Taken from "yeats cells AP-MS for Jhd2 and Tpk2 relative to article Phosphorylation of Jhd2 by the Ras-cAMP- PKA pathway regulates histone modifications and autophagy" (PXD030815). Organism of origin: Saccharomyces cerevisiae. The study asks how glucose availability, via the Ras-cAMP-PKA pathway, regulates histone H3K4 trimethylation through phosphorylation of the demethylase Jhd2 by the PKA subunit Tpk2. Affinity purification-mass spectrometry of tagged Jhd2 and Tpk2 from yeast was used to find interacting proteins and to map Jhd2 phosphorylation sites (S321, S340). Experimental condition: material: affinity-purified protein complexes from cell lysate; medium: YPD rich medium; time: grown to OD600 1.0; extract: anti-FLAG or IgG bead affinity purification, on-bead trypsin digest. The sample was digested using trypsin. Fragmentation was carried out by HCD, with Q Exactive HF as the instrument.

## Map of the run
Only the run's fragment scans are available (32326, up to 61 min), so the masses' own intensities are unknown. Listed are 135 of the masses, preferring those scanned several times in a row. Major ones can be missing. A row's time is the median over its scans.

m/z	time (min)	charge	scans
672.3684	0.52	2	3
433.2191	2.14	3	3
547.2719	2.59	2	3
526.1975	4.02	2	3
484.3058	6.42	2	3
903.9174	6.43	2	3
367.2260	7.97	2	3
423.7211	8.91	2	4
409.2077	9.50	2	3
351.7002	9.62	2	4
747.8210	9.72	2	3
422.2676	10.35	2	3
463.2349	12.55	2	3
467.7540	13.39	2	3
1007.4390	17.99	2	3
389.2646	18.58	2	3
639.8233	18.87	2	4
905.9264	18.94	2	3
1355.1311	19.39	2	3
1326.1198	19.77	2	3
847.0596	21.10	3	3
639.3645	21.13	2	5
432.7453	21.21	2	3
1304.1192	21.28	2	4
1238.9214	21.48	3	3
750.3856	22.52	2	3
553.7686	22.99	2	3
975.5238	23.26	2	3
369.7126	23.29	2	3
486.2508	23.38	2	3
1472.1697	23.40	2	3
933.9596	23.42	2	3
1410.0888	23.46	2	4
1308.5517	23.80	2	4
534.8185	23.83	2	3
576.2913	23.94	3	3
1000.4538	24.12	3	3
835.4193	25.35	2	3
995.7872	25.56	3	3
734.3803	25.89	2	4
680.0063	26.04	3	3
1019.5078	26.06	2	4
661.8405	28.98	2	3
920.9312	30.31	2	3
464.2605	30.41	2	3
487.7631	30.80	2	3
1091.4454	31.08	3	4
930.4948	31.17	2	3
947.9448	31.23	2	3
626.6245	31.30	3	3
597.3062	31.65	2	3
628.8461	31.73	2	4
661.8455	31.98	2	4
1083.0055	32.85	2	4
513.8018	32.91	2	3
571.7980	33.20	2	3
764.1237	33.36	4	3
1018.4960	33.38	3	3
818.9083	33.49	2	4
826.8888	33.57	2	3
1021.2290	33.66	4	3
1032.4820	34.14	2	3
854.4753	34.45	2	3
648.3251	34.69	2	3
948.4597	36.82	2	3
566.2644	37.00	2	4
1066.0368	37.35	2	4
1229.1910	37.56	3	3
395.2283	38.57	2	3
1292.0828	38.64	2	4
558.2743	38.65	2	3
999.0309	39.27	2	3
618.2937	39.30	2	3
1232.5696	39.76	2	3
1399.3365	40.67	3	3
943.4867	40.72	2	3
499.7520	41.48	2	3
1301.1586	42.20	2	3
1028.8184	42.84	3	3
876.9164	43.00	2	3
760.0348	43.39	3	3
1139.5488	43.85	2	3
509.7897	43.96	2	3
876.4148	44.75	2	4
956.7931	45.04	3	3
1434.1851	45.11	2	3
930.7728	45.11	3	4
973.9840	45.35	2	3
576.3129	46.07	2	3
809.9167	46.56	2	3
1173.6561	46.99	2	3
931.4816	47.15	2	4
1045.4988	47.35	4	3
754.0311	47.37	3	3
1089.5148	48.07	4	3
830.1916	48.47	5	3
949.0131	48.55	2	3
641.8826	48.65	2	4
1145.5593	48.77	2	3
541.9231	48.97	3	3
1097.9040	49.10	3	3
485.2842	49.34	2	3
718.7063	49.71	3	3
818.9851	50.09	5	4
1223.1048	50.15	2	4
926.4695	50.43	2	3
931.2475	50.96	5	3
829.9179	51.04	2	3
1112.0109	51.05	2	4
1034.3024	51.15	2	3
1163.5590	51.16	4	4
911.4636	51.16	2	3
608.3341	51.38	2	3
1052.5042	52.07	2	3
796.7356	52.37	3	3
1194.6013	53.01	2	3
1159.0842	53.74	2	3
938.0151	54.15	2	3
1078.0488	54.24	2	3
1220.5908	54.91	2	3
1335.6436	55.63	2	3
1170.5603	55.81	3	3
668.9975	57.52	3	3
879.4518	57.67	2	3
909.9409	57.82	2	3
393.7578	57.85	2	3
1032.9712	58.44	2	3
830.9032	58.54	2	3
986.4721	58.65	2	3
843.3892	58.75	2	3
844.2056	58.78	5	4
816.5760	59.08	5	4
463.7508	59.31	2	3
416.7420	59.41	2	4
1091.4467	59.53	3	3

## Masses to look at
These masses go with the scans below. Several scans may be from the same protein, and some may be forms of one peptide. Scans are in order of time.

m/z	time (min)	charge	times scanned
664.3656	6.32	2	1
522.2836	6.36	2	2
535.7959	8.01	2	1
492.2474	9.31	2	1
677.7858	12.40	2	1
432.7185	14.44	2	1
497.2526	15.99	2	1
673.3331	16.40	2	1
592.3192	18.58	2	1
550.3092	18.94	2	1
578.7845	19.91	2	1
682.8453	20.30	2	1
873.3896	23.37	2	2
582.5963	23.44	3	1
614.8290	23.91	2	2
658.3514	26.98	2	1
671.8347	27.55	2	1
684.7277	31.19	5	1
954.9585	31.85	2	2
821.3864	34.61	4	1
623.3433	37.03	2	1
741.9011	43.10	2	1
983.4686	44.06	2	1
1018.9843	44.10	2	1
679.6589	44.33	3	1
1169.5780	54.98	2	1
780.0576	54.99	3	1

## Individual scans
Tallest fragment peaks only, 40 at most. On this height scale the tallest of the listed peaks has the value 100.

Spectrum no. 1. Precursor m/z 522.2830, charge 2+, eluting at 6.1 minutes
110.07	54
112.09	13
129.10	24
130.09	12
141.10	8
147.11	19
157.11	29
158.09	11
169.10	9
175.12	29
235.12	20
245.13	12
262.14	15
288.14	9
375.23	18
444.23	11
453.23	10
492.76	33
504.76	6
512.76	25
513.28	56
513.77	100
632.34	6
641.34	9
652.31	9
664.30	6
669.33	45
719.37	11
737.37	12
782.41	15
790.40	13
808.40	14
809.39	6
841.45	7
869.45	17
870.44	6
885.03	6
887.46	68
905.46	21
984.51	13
Peptide call: RPASGAEISR
Certainty: 99%
Source protein: Fimbrin (SAC6, P32599)
Fragment ions:
Imm-R-17	112.09
internal PA-28	141.10
y1-18	157.11
y1-17	158.09
internal PA	169.10
y1	175.12
y2-17	245.13
y3	375.23
y9^2	444.23
prec-18^2	513.28
prec-17^2	513.77
y6	632.34
a7	641.34
b7-17	652.31
b7	669.33
y7	719.37
b8	782.41
y8	790.40
b9	869.45
y9	887.46

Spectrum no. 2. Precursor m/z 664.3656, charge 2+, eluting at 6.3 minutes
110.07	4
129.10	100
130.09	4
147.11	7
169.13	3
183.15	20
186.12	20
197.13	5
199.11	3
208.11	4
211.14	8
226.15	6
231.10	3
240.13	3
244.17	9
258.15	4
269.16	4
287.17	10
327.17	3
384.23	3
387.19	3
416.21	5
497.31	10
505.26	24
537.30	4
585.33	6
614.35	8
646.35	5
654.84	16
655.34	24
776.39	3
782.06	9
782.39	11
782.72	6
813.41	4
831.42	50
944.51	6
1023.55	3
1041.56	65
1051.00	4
Peptide call: TGKPLPTQPSSSK
Certainty: 99%
Source protein: Vacuolar protein sorting-associated protein 1 (VPS1, P21576)
Fragment ions:
y1-18	129.10
y1-17	130.09
y1	147.11
internal PL-28	183.15
internal GK	186.12
internal PT	199.11
internal PL	211.14
internal KP	226.15
b3-18	269.16
b3	287.17
internal PTQ	327.17
b4	384.23
y8^2	416.21
b5	497.31
y5	505.26
internal PLPTQ	537.30
y11^2	585.33
y8-18	813.41
y8	831.42
y9	944.51
y10-18	1023.55
y10	1041.56

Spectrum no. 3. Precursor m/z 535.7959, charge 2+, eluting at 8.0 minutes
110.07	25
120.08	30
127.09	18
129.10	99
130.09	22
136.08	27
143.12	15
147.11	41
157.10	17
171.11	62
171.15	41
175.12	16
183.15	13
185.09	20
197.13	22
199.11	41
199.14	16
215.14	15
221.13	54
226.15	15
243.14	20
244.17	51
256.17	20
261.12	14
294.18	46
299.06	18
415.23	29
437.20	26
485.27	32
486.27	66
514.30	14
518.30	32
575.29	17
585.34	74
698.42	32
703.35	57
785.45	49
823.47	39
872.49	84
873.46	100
Peptide call: TPSSLVAGNPK
Certainty: 99%
Source protein: Fimbrin (SAC6, P32599)
Fragment ions:
y1-18	129.10
y1-17	130.09
y1	147.11
internal PS-28	157.10
a2	171.11
internal PS	185.09
b2	199.11
y2-18	226.15
y2	244.17
y4	415.23
y10^2	485.27
y5	486.27
y7	698.42
y8	785.45
y9	872.49

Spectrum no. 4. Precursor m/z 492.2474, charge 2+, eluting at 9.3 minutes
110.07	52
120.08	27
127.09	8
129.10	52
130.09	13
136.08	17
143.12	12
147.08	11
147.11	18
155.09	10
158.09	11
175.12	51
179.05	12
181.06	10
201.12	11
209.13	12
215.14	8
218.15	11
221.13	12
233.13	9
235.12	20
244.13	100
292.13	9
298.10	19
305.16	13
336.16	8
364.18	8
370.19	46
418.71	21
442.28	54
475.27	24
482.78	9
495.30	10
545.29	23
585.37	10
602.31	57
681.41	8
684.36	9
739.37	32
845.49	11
Peptide call: FPHC[+57.0215]PLGR
Certainty: 99%
Source protein: Nuclear polyadenylated RNA-binding protein NAB2 (NAB2, P32505)
Fragment ions:
Imm-H	110.07
Imm-F	120.08
y1-17	158.09
y1	175.12
internal PH	235.12
internal HC[+57.0215]	298.10
b3-18	364.18
y6^2	370.19
y7^2	418.71
y4	442.28
y5	602.31
y6	739.37

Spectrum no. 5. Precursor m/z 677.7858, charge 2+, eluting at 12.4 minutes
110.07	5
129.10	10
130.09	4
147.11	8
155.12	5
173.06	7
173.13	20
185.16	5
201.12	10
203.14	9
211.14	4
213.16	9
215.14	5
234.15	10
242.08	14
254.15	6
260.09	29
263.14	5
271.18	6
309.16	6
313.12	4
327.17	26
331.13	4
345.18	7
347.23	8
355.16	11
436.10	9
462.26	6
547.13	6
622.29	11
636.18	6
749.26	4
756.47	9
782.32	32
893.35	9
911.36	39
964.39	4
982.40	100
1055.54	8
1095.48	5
Peptide call: GDSIAEC[+57.0215]C[+57.0215]DLSK
Certainty: 99%
Source protein: Malate dehydrogenase, cytoplasmic (MDH2, P22133)
Fragment ions:
y1-18	129.10
y1-17	130.09
y1	147.11
b2	173.06
internal SI-28	173.13
internal SI	201.12
y2	234.15
b3-18	242.08
b3	260.09
y3	347.23
b4-18	355.16
internal C[+57.0215]C[+57.0215]D	436.10
y4	462.26
y5	622.29
y6	782.32
y7-18	893.35
y7	911.36
y8-18	964.39
y8	982.40
y9	1095.48

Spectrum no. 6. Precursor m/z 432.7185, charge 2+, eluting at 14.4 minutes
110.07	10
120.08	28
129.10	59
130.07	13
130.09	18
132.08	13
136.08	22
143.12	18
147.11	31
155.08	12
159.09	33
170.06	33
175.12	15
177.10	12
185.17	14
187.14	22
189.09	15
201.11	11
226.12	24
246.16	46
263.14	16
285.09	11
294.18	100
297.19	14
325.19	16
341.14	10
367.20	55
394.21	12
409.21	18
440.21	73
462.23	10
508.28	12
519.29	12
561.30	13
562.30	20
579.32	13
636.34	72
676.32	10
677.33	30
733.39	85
Peptide call: MPGAVDFK
Certainty: 99%
Source protein: Fimbrin (SAC6, P32599)
Fragment ions:
Imm-F	120.08
y1-18	129.10
y1-17	130.09
y1	147.11
internal PG	155.08
a2	201.11
internal PGA	226.12
y2	294.18
internal PGAV	325.19
y7^2	367.20
y3	409.21
internal PGAVD	440.21
y4	508.28
y5-18	561.30
y5	579.32
y6	636.34
y7	733.39

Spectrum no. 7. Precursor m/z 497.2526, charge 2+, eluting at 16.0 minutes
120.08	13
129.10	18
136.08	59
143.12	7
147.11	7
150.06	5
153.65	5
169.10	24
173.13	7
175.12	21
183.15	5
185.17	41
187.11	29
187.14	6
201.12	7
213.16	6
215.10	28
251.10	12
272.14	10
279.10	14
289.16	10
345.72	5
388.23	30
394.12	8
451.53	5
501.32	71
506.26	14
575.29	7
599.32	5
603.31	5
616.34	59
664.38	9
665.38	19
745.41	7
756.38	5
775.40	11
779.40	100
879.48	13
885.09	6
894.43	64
Peptide call: VDYDIVNR
Certainty: 99%
Source protein: Malate dehydrogenase, cytoplasmic (MDH2, P22133)
Fragment ions:
Imm-Y	136.08
y1	175.12
internal IV-28	185.17
a2	187.11
internal IV	213.16
b2	215.10
internal DY-28	251.10
y2-17	272.14
internal DY	279.10
y2	289.16
y3	388.23
internal DYD	394.12
y4	501.32
y5	616.34
y6	779.40
y7	894.43

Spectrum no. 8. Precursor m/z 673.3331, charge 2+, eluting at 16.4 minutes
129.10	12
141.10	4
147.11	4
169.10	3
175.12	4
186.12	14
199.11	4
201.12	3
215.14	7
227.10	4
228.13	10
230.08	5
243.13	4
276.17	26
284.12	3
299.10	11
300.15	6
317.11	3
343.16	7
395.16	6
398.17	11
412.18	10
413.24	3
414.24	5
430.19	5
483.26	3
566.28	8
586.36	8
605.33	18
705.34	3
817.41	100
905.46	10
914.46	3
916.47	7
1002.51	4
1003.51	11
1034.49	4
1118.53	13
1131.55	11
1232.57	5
Peptide call: INDSVPDTIDTR
Certainty: 99%
Source protein: Fimbrin (SAC6, P32599)
Fragment ions:
y1	175.12
internal TI	215.14
b2	228.13
internal ND	230.08
y2	276.17
internal NDS-18	299.10
internal NDS	317.11
b3	343.16
b4-18	412.18
b4	430.19
y5	605.33
y7	817.41
y8	916.47
y9	1003.51
y10	1118.53
y11	1232.57

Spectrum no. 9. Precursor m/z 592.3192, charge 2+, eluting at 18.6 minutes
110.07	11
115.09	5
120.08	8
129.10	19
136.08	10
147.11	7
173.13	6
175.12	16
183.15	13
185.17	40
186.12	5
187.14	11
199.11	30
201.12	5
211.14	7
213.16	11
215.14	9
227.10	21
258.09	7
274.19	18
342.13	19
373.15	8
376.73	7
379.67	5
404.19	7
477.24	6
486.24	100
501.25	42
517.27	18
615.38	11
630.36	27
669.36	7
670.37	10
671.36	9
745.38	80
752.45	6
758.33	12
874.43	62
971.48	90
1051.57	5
Peptide call: LVPEDINEVR
Certainty: 99%
Source protein: Fimbrin (SAC6, P32599)
Fragment ions:
y1	175.12
a2	185.17
internal PE-28	199.11
b2	213.16
internal PE	227.10
y2	274.19
internal PED	342.13
y8-18^2	477.24
y8^2	486.24
y4	517.27
y5	630.36
y6	745.38
y7	874.43
y8	971.48

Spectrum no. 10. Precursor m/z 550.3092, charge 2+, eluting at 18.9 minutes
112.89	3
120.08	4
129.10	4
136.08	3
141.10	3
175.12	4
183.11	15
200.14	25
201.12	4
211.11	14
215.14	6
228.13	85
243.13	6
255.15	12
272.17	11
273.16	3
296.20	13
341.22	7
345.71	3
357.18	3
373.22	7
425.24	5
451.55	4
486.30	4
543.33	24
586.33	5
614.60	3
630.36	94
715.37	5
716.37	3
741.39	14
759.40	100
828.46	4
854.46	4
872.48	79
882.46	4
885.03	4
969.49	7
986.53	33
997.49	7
Peptide call: INIESGLTPR
Certainty: 99%
Source protein: Malate dehydrogenase, cytoplasmic (MDH2, P22133)
Fragment ions:
y1	175.12
a2	200.14
b2-17	211.11
internal LT	215.14
b2	228.13
internal IE	243.13
y2-17	255.15
y2	272.17
b3	341.22
internal NIE	357.18
y3	373.22
y4	486.30
y5	543.33
y6	630.36
y7-18	741.39
y7	759.40
y8	872.48
y9-17	969.49
y9	986.53

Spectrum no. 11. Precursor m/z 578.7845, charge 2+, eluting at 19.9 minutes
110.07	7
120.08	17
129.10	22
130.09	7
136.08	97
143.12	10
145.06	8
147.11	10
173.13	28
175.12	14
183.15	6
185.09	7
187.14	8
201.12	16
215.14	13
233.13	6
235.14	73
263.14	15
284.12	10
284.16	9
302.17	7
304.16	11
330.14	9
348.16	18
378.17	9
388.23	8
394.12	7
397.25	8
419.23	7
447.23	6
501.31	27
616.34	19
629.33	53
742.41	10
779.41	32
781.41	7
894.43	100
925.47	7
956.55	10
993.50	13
Against scan 7, this peptide measures about 163.06 Da heavier. Recurring here: that scan's y1, y3, y4, y5, y6 and y7. Moved by the same mass: that scan's b2 to 378.17 (b3 here).
Peptide call: YVDYDIVNR
Certainty: 99%
Source protein: Malate dehydrogenase, cytoplasmic (MDH2, P22133)
Fragment ions:
Imm-Y	136.08
y1	175.12
a2	235.14
b2	263.14
b3	378.17
y3	388.23
internal DYD	394.12
y4	501.31
y5	616.34
y6	779.41
y7	894.43
y8	993.50

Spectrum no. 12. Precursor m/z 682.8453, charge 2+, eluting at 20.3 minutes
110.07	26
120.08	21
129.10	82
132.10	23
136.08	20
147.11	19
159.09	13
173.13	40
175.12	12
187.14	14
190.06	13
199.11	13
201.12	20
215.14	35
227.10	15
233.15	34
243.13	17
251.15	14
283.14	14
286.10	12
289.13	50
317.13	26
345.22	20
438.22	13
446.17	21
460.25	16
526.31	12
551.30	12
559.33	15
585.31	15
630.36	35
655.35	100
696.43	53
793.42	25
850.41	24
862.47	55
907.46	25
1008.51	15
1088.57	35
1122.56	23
Peptide call: LENTNYAVDLGR
Certainty: 99%
Source protein: Fimbrin (SAC6, P32599)
Fragment ions:
Imm-Y	136.08
y1	175.12
a2	215.14
b2	243.13
y3	345.22
y4	460.25
y5	559.33
y6	630.36
y7	793.42
y8	907.46
y9	1008.51
y10	1122.56

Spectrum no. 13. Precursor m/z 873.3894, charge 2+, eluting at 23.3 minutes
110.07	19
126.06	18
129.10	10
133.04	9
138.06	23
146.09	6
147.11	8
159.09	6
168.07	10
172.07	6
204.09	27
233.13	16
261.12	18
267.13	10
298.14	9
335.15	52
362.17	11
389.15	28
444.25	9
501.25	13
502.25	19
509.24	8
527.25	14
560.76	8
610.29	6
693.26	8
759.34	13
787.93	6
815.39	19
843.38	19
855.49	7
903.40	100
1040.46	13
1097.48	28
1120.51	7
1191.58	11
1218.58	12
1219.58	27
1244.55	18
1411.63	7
Peptide call: IDC[+57.0215]LFGHPINEDC[+57.0215]R
Certainty: 99%
Source protein: Nuclear polyadenylated RNA-binding protein NAB2 (NAB2, P32505)
Fragment ions:
Imm-H	110.07
Imm-C(cam)	133.04
y2	335.15
b3	389.15
y5	693.26
y12^2	759.34
a7	815.39
b7	843.38
y7	903.40
y8	1040.46
y9	1097.48
y10	1244.55
b12	1411.63

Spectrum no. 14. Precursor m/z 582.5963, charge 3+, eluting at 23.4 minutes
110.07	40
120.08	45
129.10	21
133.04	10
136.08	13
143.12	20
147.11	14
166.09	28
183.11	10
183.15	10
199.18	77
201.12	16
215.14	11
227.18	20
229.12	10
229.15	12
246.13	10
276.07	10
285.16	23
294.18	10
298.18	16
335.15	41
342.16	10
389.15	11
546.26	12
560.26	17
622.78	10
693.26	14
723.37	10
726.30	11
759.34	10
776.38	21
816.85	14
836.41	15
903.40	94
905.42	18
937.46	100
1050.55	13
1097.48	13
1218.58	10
Same neutral mass as scan 13, in a different charge state and at about the same time. Recurring here: scan 13's b3, y2, y5, y7, y9 and y12^2.
Peptide call: IDC[+57.0215]LFGHPINEDC[+57.0215]R
Certainty: 99%
Source protein: Nuclear polyadenylated RNA-binding protein NAB2 (NAB2, P32505)
Fragment ions:
Imm-H	110.07
Imm-F	120.08
Imm-C(cam)	133.04
a2	201.12
b2	229.12
y2	335.15
internal FGH	342.16
b3	389.15
y10^2	622.78
y5	693.26
y12^2	759.34
y13^2	816.85
y7	903.40
y9	1097.48

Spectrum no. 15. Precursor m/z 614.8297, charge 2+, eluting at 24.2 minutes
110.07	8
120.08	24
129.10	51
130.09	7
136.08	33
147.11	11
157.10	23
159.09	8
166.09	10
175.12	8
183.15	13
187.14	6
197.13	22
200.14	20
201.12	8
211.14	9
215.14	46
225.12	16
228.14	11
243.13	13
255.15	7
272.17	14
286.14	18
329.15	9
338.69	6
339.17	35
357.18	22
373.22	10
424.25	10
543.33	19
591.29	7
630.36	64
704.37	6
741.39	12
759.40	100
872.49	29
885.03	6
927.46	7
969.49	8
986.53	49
Relative to scan 10, this peptide measures about 129.04 Da heavier. Shared peaks include that scan's y1, y2, y3, y5, y6, y7, y8 and y9. Shifted by that mass: scan 10's b2 to 357.18 (b3 here).
Peptide call: EINIESGLTPR
Certainty: 99%
Source protein: Malate dehydrogenase, cytoplasmic (MDH2, P22133)
Fragment ions:
y1	175.12
internal IN-28	200.14
a2	215.14
b2-18	225.12
internal IN	228.14
b2	243.13
y2-17	255.15
y2	272.17
b3-18	339.17
b3	357.18
y3	373.22
y5	543.33
y6	630.36
y7-18	741.39
y7	759.40
y8	872.49
y9	986.53

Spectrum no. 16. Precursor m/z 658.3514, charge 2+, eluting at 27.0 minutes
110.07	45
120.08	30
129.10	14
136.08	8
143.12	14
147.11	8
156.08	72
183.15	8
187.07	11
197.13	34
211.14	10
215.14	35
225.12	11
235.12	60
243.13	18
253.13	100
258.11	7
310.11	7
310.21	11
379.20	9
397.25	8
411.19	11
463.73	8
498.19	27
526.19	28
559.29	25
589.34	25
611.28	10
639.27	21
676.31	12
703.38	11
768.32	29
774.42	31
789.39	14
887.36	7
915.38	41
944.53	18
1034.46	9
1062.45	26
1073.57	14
Peptide call: ELEGIANPIMTK
Certainty: 99%
Source protein: Heat shock protein SSA3 (SSA3, P09435)
Fragment ions:
y1-18	129.10
y1	147.11
a2	215.14
b2-18	225.12
b2	243.13
y3	379.20
b4-18	411.19
y5	589.34
y6	703.38
y7	774.42
y9	944.53
y10	1073.57

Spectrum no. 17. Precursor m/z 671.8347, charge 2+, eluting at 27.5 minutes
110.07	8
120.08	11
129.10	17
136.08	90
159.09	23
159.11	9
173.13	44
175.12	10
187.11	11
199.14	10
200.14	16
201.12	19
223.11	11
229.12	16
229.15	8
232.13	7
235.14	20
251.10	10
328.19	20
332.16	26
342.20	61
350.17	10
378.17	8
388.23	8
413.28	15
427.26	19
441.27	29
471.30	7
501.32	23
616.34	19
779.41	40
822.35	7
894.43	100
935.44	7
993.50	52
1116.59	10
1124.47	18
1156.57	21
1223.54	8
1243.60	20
Against scan 11, the neutral mass is about 186.10 Da heavier. The peaks in common include scan 11's y1, y3, y4, y5, y6, y7 and y8.
Peptide call: VSYVDYDIVNR
Certainty: 99%
Source protein: Malate dehydrogenase, cytoplasmic (MDH2, P22133)
Fragment ions:
Imm-Y	136.08
a2	159.11
y1	175.12
b2	187.11
internal DI-28	201.12
internal SY-28	223.11
internal DI	229.12
internal SY	251.10
internal DIV	328.19
b3-18	332.16
b3	350.17
internal YVD	378.17
y3	388.23
y4	501.32
y5	616.34
y6	779.41
y7	894.43
y8	993.50
y9	1156.57
y10	1243.60

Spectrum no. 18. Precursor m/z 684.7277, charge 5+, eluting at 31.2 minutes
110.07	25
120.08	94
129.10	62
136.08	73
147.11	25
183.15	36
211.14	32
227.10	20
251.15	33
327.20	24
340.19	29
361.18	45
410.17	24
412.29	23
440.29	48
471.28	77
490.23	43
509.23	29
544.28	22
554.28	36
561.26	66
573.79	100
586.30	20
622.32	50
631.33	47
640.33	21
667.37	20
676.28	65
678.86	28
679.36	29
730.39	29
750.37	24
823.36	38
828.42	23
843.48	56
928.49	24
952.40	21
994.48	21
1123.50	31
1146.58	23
Peptide call: HLFNTHPGLEPIQEEEKPEIEEFDAEGER
Certainty: 90%
Source protein: Fimbrin (SAC6, P32599)
Fragment ions:
Imm-H	110.07
Imm-F	120.08
internal PI-28	183.15
internal PI	211.14
internal EP	227.10
b2	251.15
internal LEP	340.19
y3	361.18
y4	490.23
y5	561.26
b10^2	573.79
b11^2	622.32
y6	676.28
b12^2	678.86
b12^2 isotope	679.36
b6	750.37
y7	823.36
y8	952.40
b10	1146.58

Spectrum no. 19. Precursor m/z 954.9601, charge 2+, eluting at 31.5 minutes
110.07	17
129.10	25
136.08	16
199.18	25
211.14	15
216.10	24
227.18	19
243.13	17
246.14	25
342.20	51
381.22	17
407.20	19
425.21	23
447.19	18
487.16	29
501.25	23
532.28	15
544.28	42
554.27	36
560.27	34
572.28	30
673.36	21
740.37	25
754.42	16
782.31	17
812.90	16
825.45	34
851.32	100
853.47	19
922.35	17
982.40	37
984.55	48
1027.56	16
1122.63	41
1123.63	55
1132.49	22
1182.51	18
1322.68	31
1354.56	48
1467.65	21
Peptide call: IISQLGDSIAEC[+57.0215]C[+57.0215]DLSK
Certainty: 90%
Source protein: Malate dehydrogenase, cytoplasmic (MDH2, P22133)
Fragment ions:
y1-18	129.10
a2	199.18
b2	227.18
y6	782.31
y8	982.40
y10	1182.51
y12	1354.56
y13	1467.65

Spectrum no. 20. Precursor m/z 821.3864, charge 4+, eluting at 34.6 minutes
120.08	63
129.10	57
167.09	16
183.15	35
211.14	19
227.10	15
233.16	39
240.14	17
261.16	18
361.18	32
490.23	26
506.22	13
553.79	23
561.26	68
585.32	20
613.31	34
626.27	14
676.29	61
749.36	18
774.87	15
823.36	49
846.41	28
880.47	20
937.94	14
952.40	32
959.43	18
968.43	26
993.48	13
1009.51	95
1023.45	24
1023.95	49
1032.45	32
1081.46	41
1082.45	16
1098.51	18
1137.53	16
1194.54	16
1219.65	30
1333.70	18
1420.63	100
Against scan 18, this peptide measures about 137.09 Da lighter. The peaks in common include that scan's y3, y4, y5, y6, y7 and y8. Shifted by that mass: scan 18's b10 to 1009.51 (b9 here).
Peptide call: LFNTHPGLEPIQEEEKPEIEEFDAEGER
Certainty: 90%
Source protein: Fimbrin (SAC6, P32599)
Fragment ions:
Imm-F	120.08
internal PI-28	183.15
internal PI	211.14
internal EP	227.10
a2	233.16
b2	261.16
y3	361.18
y4	490.23
b10^2	553.79
y5	561.26
a5	585.32
b5	613.31
y6	676.29
y13^2	774.87
y7	823.36
b8	880.47
y8	952.40
y16-18^2	959.43
y16^2	968.43
b9	1009.51
y17-18^2	1023.45
y17-17^2	1023.95
y17^2	1032.45
y19^2	1137.53
y10	1194.54
b11	1219.65
y12	1420.63

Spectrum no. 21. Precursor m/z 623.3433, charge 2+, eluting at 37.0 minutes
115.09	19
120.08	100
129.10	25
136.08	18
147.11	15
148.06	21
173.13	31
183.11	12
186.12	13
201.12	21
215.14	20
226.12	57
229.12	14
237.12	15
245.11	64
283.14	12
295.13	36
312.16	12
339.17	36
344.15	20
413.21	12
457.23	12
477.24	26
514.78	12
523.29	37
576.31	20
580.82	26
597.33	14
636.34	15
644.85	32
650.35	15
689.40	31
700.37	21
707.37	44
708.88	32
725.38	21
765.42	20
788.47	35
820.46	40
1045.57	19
Peptide call: SLPQLGLFQDK
Certainty: 99%
Source protein: Pyruvate carboxylase 1 (PYC1, P11154)
Fragment ions:
Imm-F	120.08
y1-18	129.10
y1	147.11
a2	173.13
b2-18	183.11
b2	201.12
y2-17	245.11
y9-17^2	514.78
y9^2	523.29
y5	650.35
y6	707.37
y7	820.46
y9	1045.57

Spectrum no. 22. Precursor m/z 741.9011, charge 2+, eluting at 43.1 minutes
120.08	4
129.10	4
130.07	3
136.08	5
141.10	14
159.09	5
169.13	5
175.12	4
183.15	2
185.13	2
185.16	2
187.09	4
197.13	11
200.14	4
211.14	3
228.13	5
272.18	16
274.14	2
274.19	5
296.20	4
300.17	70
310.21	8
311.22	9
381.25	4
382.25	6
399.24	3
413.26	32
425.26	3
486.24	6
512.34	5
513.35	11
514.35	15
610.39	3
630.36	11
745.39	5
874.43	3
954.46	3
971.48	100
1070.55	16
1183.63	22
Relative to scan 9, the neutral mass is about 299.16 Da heavier. Shared peaks include scan 9's y1, y2, y5, y6, y7, y8 and y8^2.
Peptide call: IWLVPEDINEVR
Certainty: 99%
Source protein: Fimbrin (SAC6, P32599)
Fragment ions:
Imm-W	159.09
internal VP-28	169.13
y1	175.12
internal VP	197.13
internal IN-28	200.14
internal IN	228.13
a2	272.18
y2	274.19
b2	300.17
internal LVP	310.21
internal WLV	399.24
b3	413.26
y8^2	486.24
y5	630.36
y6	745.39
y7	874.43
y8-17	954.46
y8	971.48
y9	1070.55
y10	1183.63

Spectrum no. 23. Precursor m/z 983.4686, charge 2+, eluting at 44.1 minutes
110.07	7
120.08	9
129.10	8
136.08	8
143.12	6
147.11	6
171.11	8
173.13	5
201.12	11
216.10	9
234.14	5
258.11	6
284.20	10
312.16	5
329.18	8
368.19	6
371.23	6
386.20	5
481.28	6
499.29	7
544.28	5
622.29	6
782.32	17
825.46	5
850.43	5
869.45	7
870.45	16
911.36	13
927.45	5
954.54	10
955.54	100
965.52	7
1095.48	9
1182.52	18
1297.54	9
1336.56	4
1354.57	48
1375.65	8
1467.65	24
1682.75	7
Against scan 19, this peptide measures about 57.02 Da heavier. The peaks in common include that scan's y6, y10, y12 and y13. Moved by the same mass: scan 19's b2 to 284.20 (b3 here).
Peptide call: GIISQLGDSIAEC[+57.0215]C[+57.0215]DLSK
Certainty: 99%
Source protein: Malate dehydrogenase, cytoplasmic (MDH2, P22133)
Fragment ions:
y1-18	129.10
a2	143.12
y1	147.11
b2	171.11
internal IS-28	173.13
internal IS	201.12
internal SQ	216.10
y2	234.14
b3	284.20
internal ISQ	329.18
b4	371.23
internal SQLG	386.20
b5-18	481.28
b5	499.29
y5	622.29
y6	782.32
y7	911.36
y9	1095.48
y10	1182.52
y11	1297.54
y12-18	1336.56
y12	1354.57
y13	1467.65
y15	1682.75

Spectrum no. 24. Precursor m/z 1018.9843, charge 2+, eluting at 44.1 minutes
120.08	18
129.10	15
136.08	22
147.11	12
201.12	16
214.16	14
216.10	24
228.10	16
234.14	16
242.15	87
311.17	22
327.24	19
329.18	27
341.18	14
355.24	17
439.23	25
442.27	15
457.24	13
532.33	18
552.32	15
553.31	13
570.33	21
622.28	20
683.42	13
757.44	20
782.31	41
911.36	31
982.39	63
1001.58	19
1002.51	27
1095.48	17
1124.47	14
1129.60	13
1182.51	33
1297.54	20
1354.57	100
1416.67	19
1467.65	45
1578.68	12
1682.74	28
Against scan 23, the neutral mass is about 71.03 Da heavier. Shared peaks include scan 23's y6, y7, y9, y10, y11, y12, y13 and y15. Moved by the same mass: scan 23's b2 to 242.15 (b3 here), b3 to 355.24 (b4 here), b4 to 442.27 (b5 here), b5 to 570.33 (b6 here).
Peptide call: AGIISQLGDSIAEC[+57.0215]C[+57.0215]DLSK
Certainty: 99%
Source protein: Malate dehydrogenase, cytoplasmic (MDH2, P22133)
Fragment ions:
y1-18	129.10
y1	147.11
internal IS	201.12
a3	214.16
internal SQ	216.10
y2	234.14
b3	242.15
internal ISQ-18	311.17
a4	327.24
internal ISQ	329.18
b4	355.24
b5	442.27
b6-18	552.32
b6	570.33
y5	622.28
y6	782.31
y7	911.36
y8	982.39
y9	1095.48
y10	1182.51
y11	1297.54
y12	1354.57
y13	1467.65
y14-17	1578.68
y15	1682.74

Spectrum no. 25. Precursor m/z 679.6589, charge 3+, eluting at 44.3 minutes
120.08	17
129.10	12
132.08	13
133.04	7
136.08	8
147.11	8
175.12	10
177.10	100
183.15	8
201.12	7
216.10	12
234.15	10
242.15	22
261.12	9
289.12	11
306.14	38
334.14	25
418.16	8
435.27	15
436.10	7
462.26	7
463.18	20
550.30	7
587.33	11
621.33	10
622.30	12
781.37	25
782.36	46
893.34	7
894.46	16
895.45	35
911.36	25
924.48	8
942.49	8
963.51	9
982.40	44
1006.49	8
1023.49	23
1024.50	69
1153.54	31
Same neutral mass as scan 24, at another charge and at about the same time. Shared peaks include that scan's b3, y1, y2, y7 and y8.
Peptide call: AGIISQLGDSIAEC[+57.0215]C[+57.0215]DLSK
Certainty: 90%
Source protein: Malate dehydrogenase, cytoplasmic (MDH2, P22133)
Fragment ions:
y1-18	129.10
Imm-C(cam)	133.04
y1	147.11
y2	234.15
b3	242.15
y4	462.26
y7	911.36
b10-18	924.48
b10	942.49
y8	982.40

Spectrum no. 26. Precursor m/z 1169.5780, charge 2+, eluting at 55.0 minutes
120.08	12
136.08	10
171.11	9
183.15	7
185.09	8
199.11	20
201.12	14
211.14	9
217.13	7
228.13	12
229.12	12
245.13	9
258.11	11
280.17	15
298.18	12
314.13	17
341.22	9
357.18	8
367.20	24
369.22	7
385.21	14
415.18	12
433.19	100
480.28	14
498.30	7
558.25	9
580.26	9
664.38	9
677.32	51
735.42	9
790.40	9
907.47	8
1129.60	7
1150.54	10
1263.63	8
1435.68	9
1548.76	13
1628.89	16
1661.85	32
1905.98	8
Peptide call: HINSVLAGDQDIGDLLPFPTDT
Certainty: 90%
Source protein: Fimbrin (SAC6, P32599)
Fragment ions:
Imm-F	120.08
internal IG	171.11
internal LP-28	183.15
internal PT	199.11
internal DI-28	201.12
internal LP	211.14
internal PF-28	217.13
internal IN	228.13
internal DI	229.12
internal PF	245.13
internal PTD	314.13
internal VLAG	341.22
internal QDI	357.18
y4-18	415.18
y4	433.19
internal PFPTD	558.25
y5	580.26
b6	664.38
y6	677.32
b7	735.42
y7	790.40
b9	907.47
b11	1150.54
b12	1263.63
b14	1435.68
b15	1548.76
b16	1661.85
b18	1905.98

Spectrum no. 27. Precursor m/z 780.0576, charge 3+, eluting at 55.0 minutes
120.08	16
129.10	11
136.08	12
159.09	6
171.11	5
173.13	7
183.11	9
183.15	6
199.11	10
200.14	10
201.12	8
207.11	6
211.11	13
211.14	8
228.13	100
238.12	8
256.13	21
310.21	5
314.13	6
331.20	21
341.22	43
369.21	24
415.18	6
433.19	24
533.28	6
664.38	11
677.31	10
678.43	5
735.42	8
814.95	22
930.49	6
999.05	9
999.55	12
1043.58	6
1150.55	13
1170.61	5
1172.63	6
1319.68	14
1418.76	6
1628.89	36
The same neutral mass as scan 26, in a different charge state and at about the same time. Recurring here: that scan's b6, b7, b11, y4 and y6.
Peptide call: HINSVLAGDQDIGDLLPFPTDT
Certainty: 60%
Source protein: Fimbrin (SAC6, P32599), if the peptide is right
Fragment ions:
Imm-F	120.08
y4-18	415.18
y4	433.19
b5-18	533.28
b6	664.38
y6	677.31
b7	735.42
b11	1150.55
y11-18	1170.61

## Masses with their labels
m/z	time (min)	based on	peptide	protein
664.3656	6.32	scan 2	TGKPLPTQPSSSK	VPS1
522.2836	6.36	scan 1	RPASGAEISR	SAC6
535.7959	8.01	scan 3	TPSSLVAGNPK	SAC6
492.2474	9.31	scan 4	FPHC[+57.0215]PLGR	NAB2
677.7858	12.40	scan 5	GDSIAEC[+57.0215]C[+57.0215]DLSK	MDH2
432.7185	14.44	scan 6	MPGAVDFK	SAC6
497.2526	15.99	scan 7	VDYDIVNR	MDH2
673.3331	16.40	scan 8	INDSVPDTIDTR	SAC6
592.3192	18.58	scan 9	LVPEDINEVR	SAC6
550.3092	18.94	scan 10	INIESGLTPR	MDH2
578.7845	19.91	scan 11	YVDYDIVNR	MDH2
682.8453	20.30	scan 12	LENTNYAVDLGR	SAC6
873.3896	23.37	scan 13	IDC[+57.0215]LFGHPINEDC[+57.0215]R	NAB2
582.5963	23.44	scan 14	IDC[+57.0215]LFGHPINEDC[+57.0215]R	NAB2
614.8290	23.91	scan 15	EINIESGLTPR	MDH2
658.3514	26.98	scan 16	ELEGIANPIMTK	SSA3
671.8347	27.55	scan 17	VSYVDYDIVNR	MDH2
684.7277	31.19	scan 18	HLFNTHPGLEPIQEEEKPEIEEFDAEGER	SAC6
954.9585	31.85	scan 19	IISQLGDSIAEC[+57.0215]C[+57.0215]DLSK	MDH2
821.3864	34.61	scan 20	LFNTHPGLEPIQEEEKPEIEEFDAEGER	SAC6
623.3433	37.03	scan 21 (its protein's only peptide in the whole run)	SLPQLGLFQDK	PYC1 (rests on one peptide)
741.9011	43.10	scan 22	IWLVPEDINEVR	SAC6
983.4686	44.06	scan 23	GIISQLGDSIAEC[+57.0215]C[+57.0215]DLSK	MDH2
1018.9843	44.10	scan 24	AGIISQLGDSIAEC[+57.0215]C[+57.0215]DLSK	MDH2
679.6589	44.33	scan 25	AGIISQLGDSIAEC[+57.0215]C[+57.0215]DLSK	MDH2
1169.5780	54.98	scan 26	HINSVLAGDQDIGDLLPFPTDT	SAC6
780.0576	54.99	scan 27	HINSVLAGDQDIGDLLPFPTDT (uncertain)	SAC6, if the peptide is right

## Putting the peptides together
- Scans 1, 3, 6, 8, 9, 12, 18, 20, 22 and 26: 10 peptides of Fimbrin (SAC6, P32599). These scans cover residues 148-169, 186-197, 366-376, 384-412, 451-458, 463-472, 476-487 and 615-626 of its 642 residues. Scan 27 may belong here too.
- Scans 4, 13 and 14: 2 peptides of Nuclear polyadenylated RNA-binding protein NAB2 (NAB2, P32505). These scans cover residues 265-272 and 446-459 of its 525 residues.
- Scans 5, 7, 10, 11, 15, 17, 19, 23, 24 and 25: 9 peptides of Malate dehydrogenase, cytoplasmic (MDH2, P22133). These scans cover residues 120-138, 192-202 and 332-342 of its 377 residues.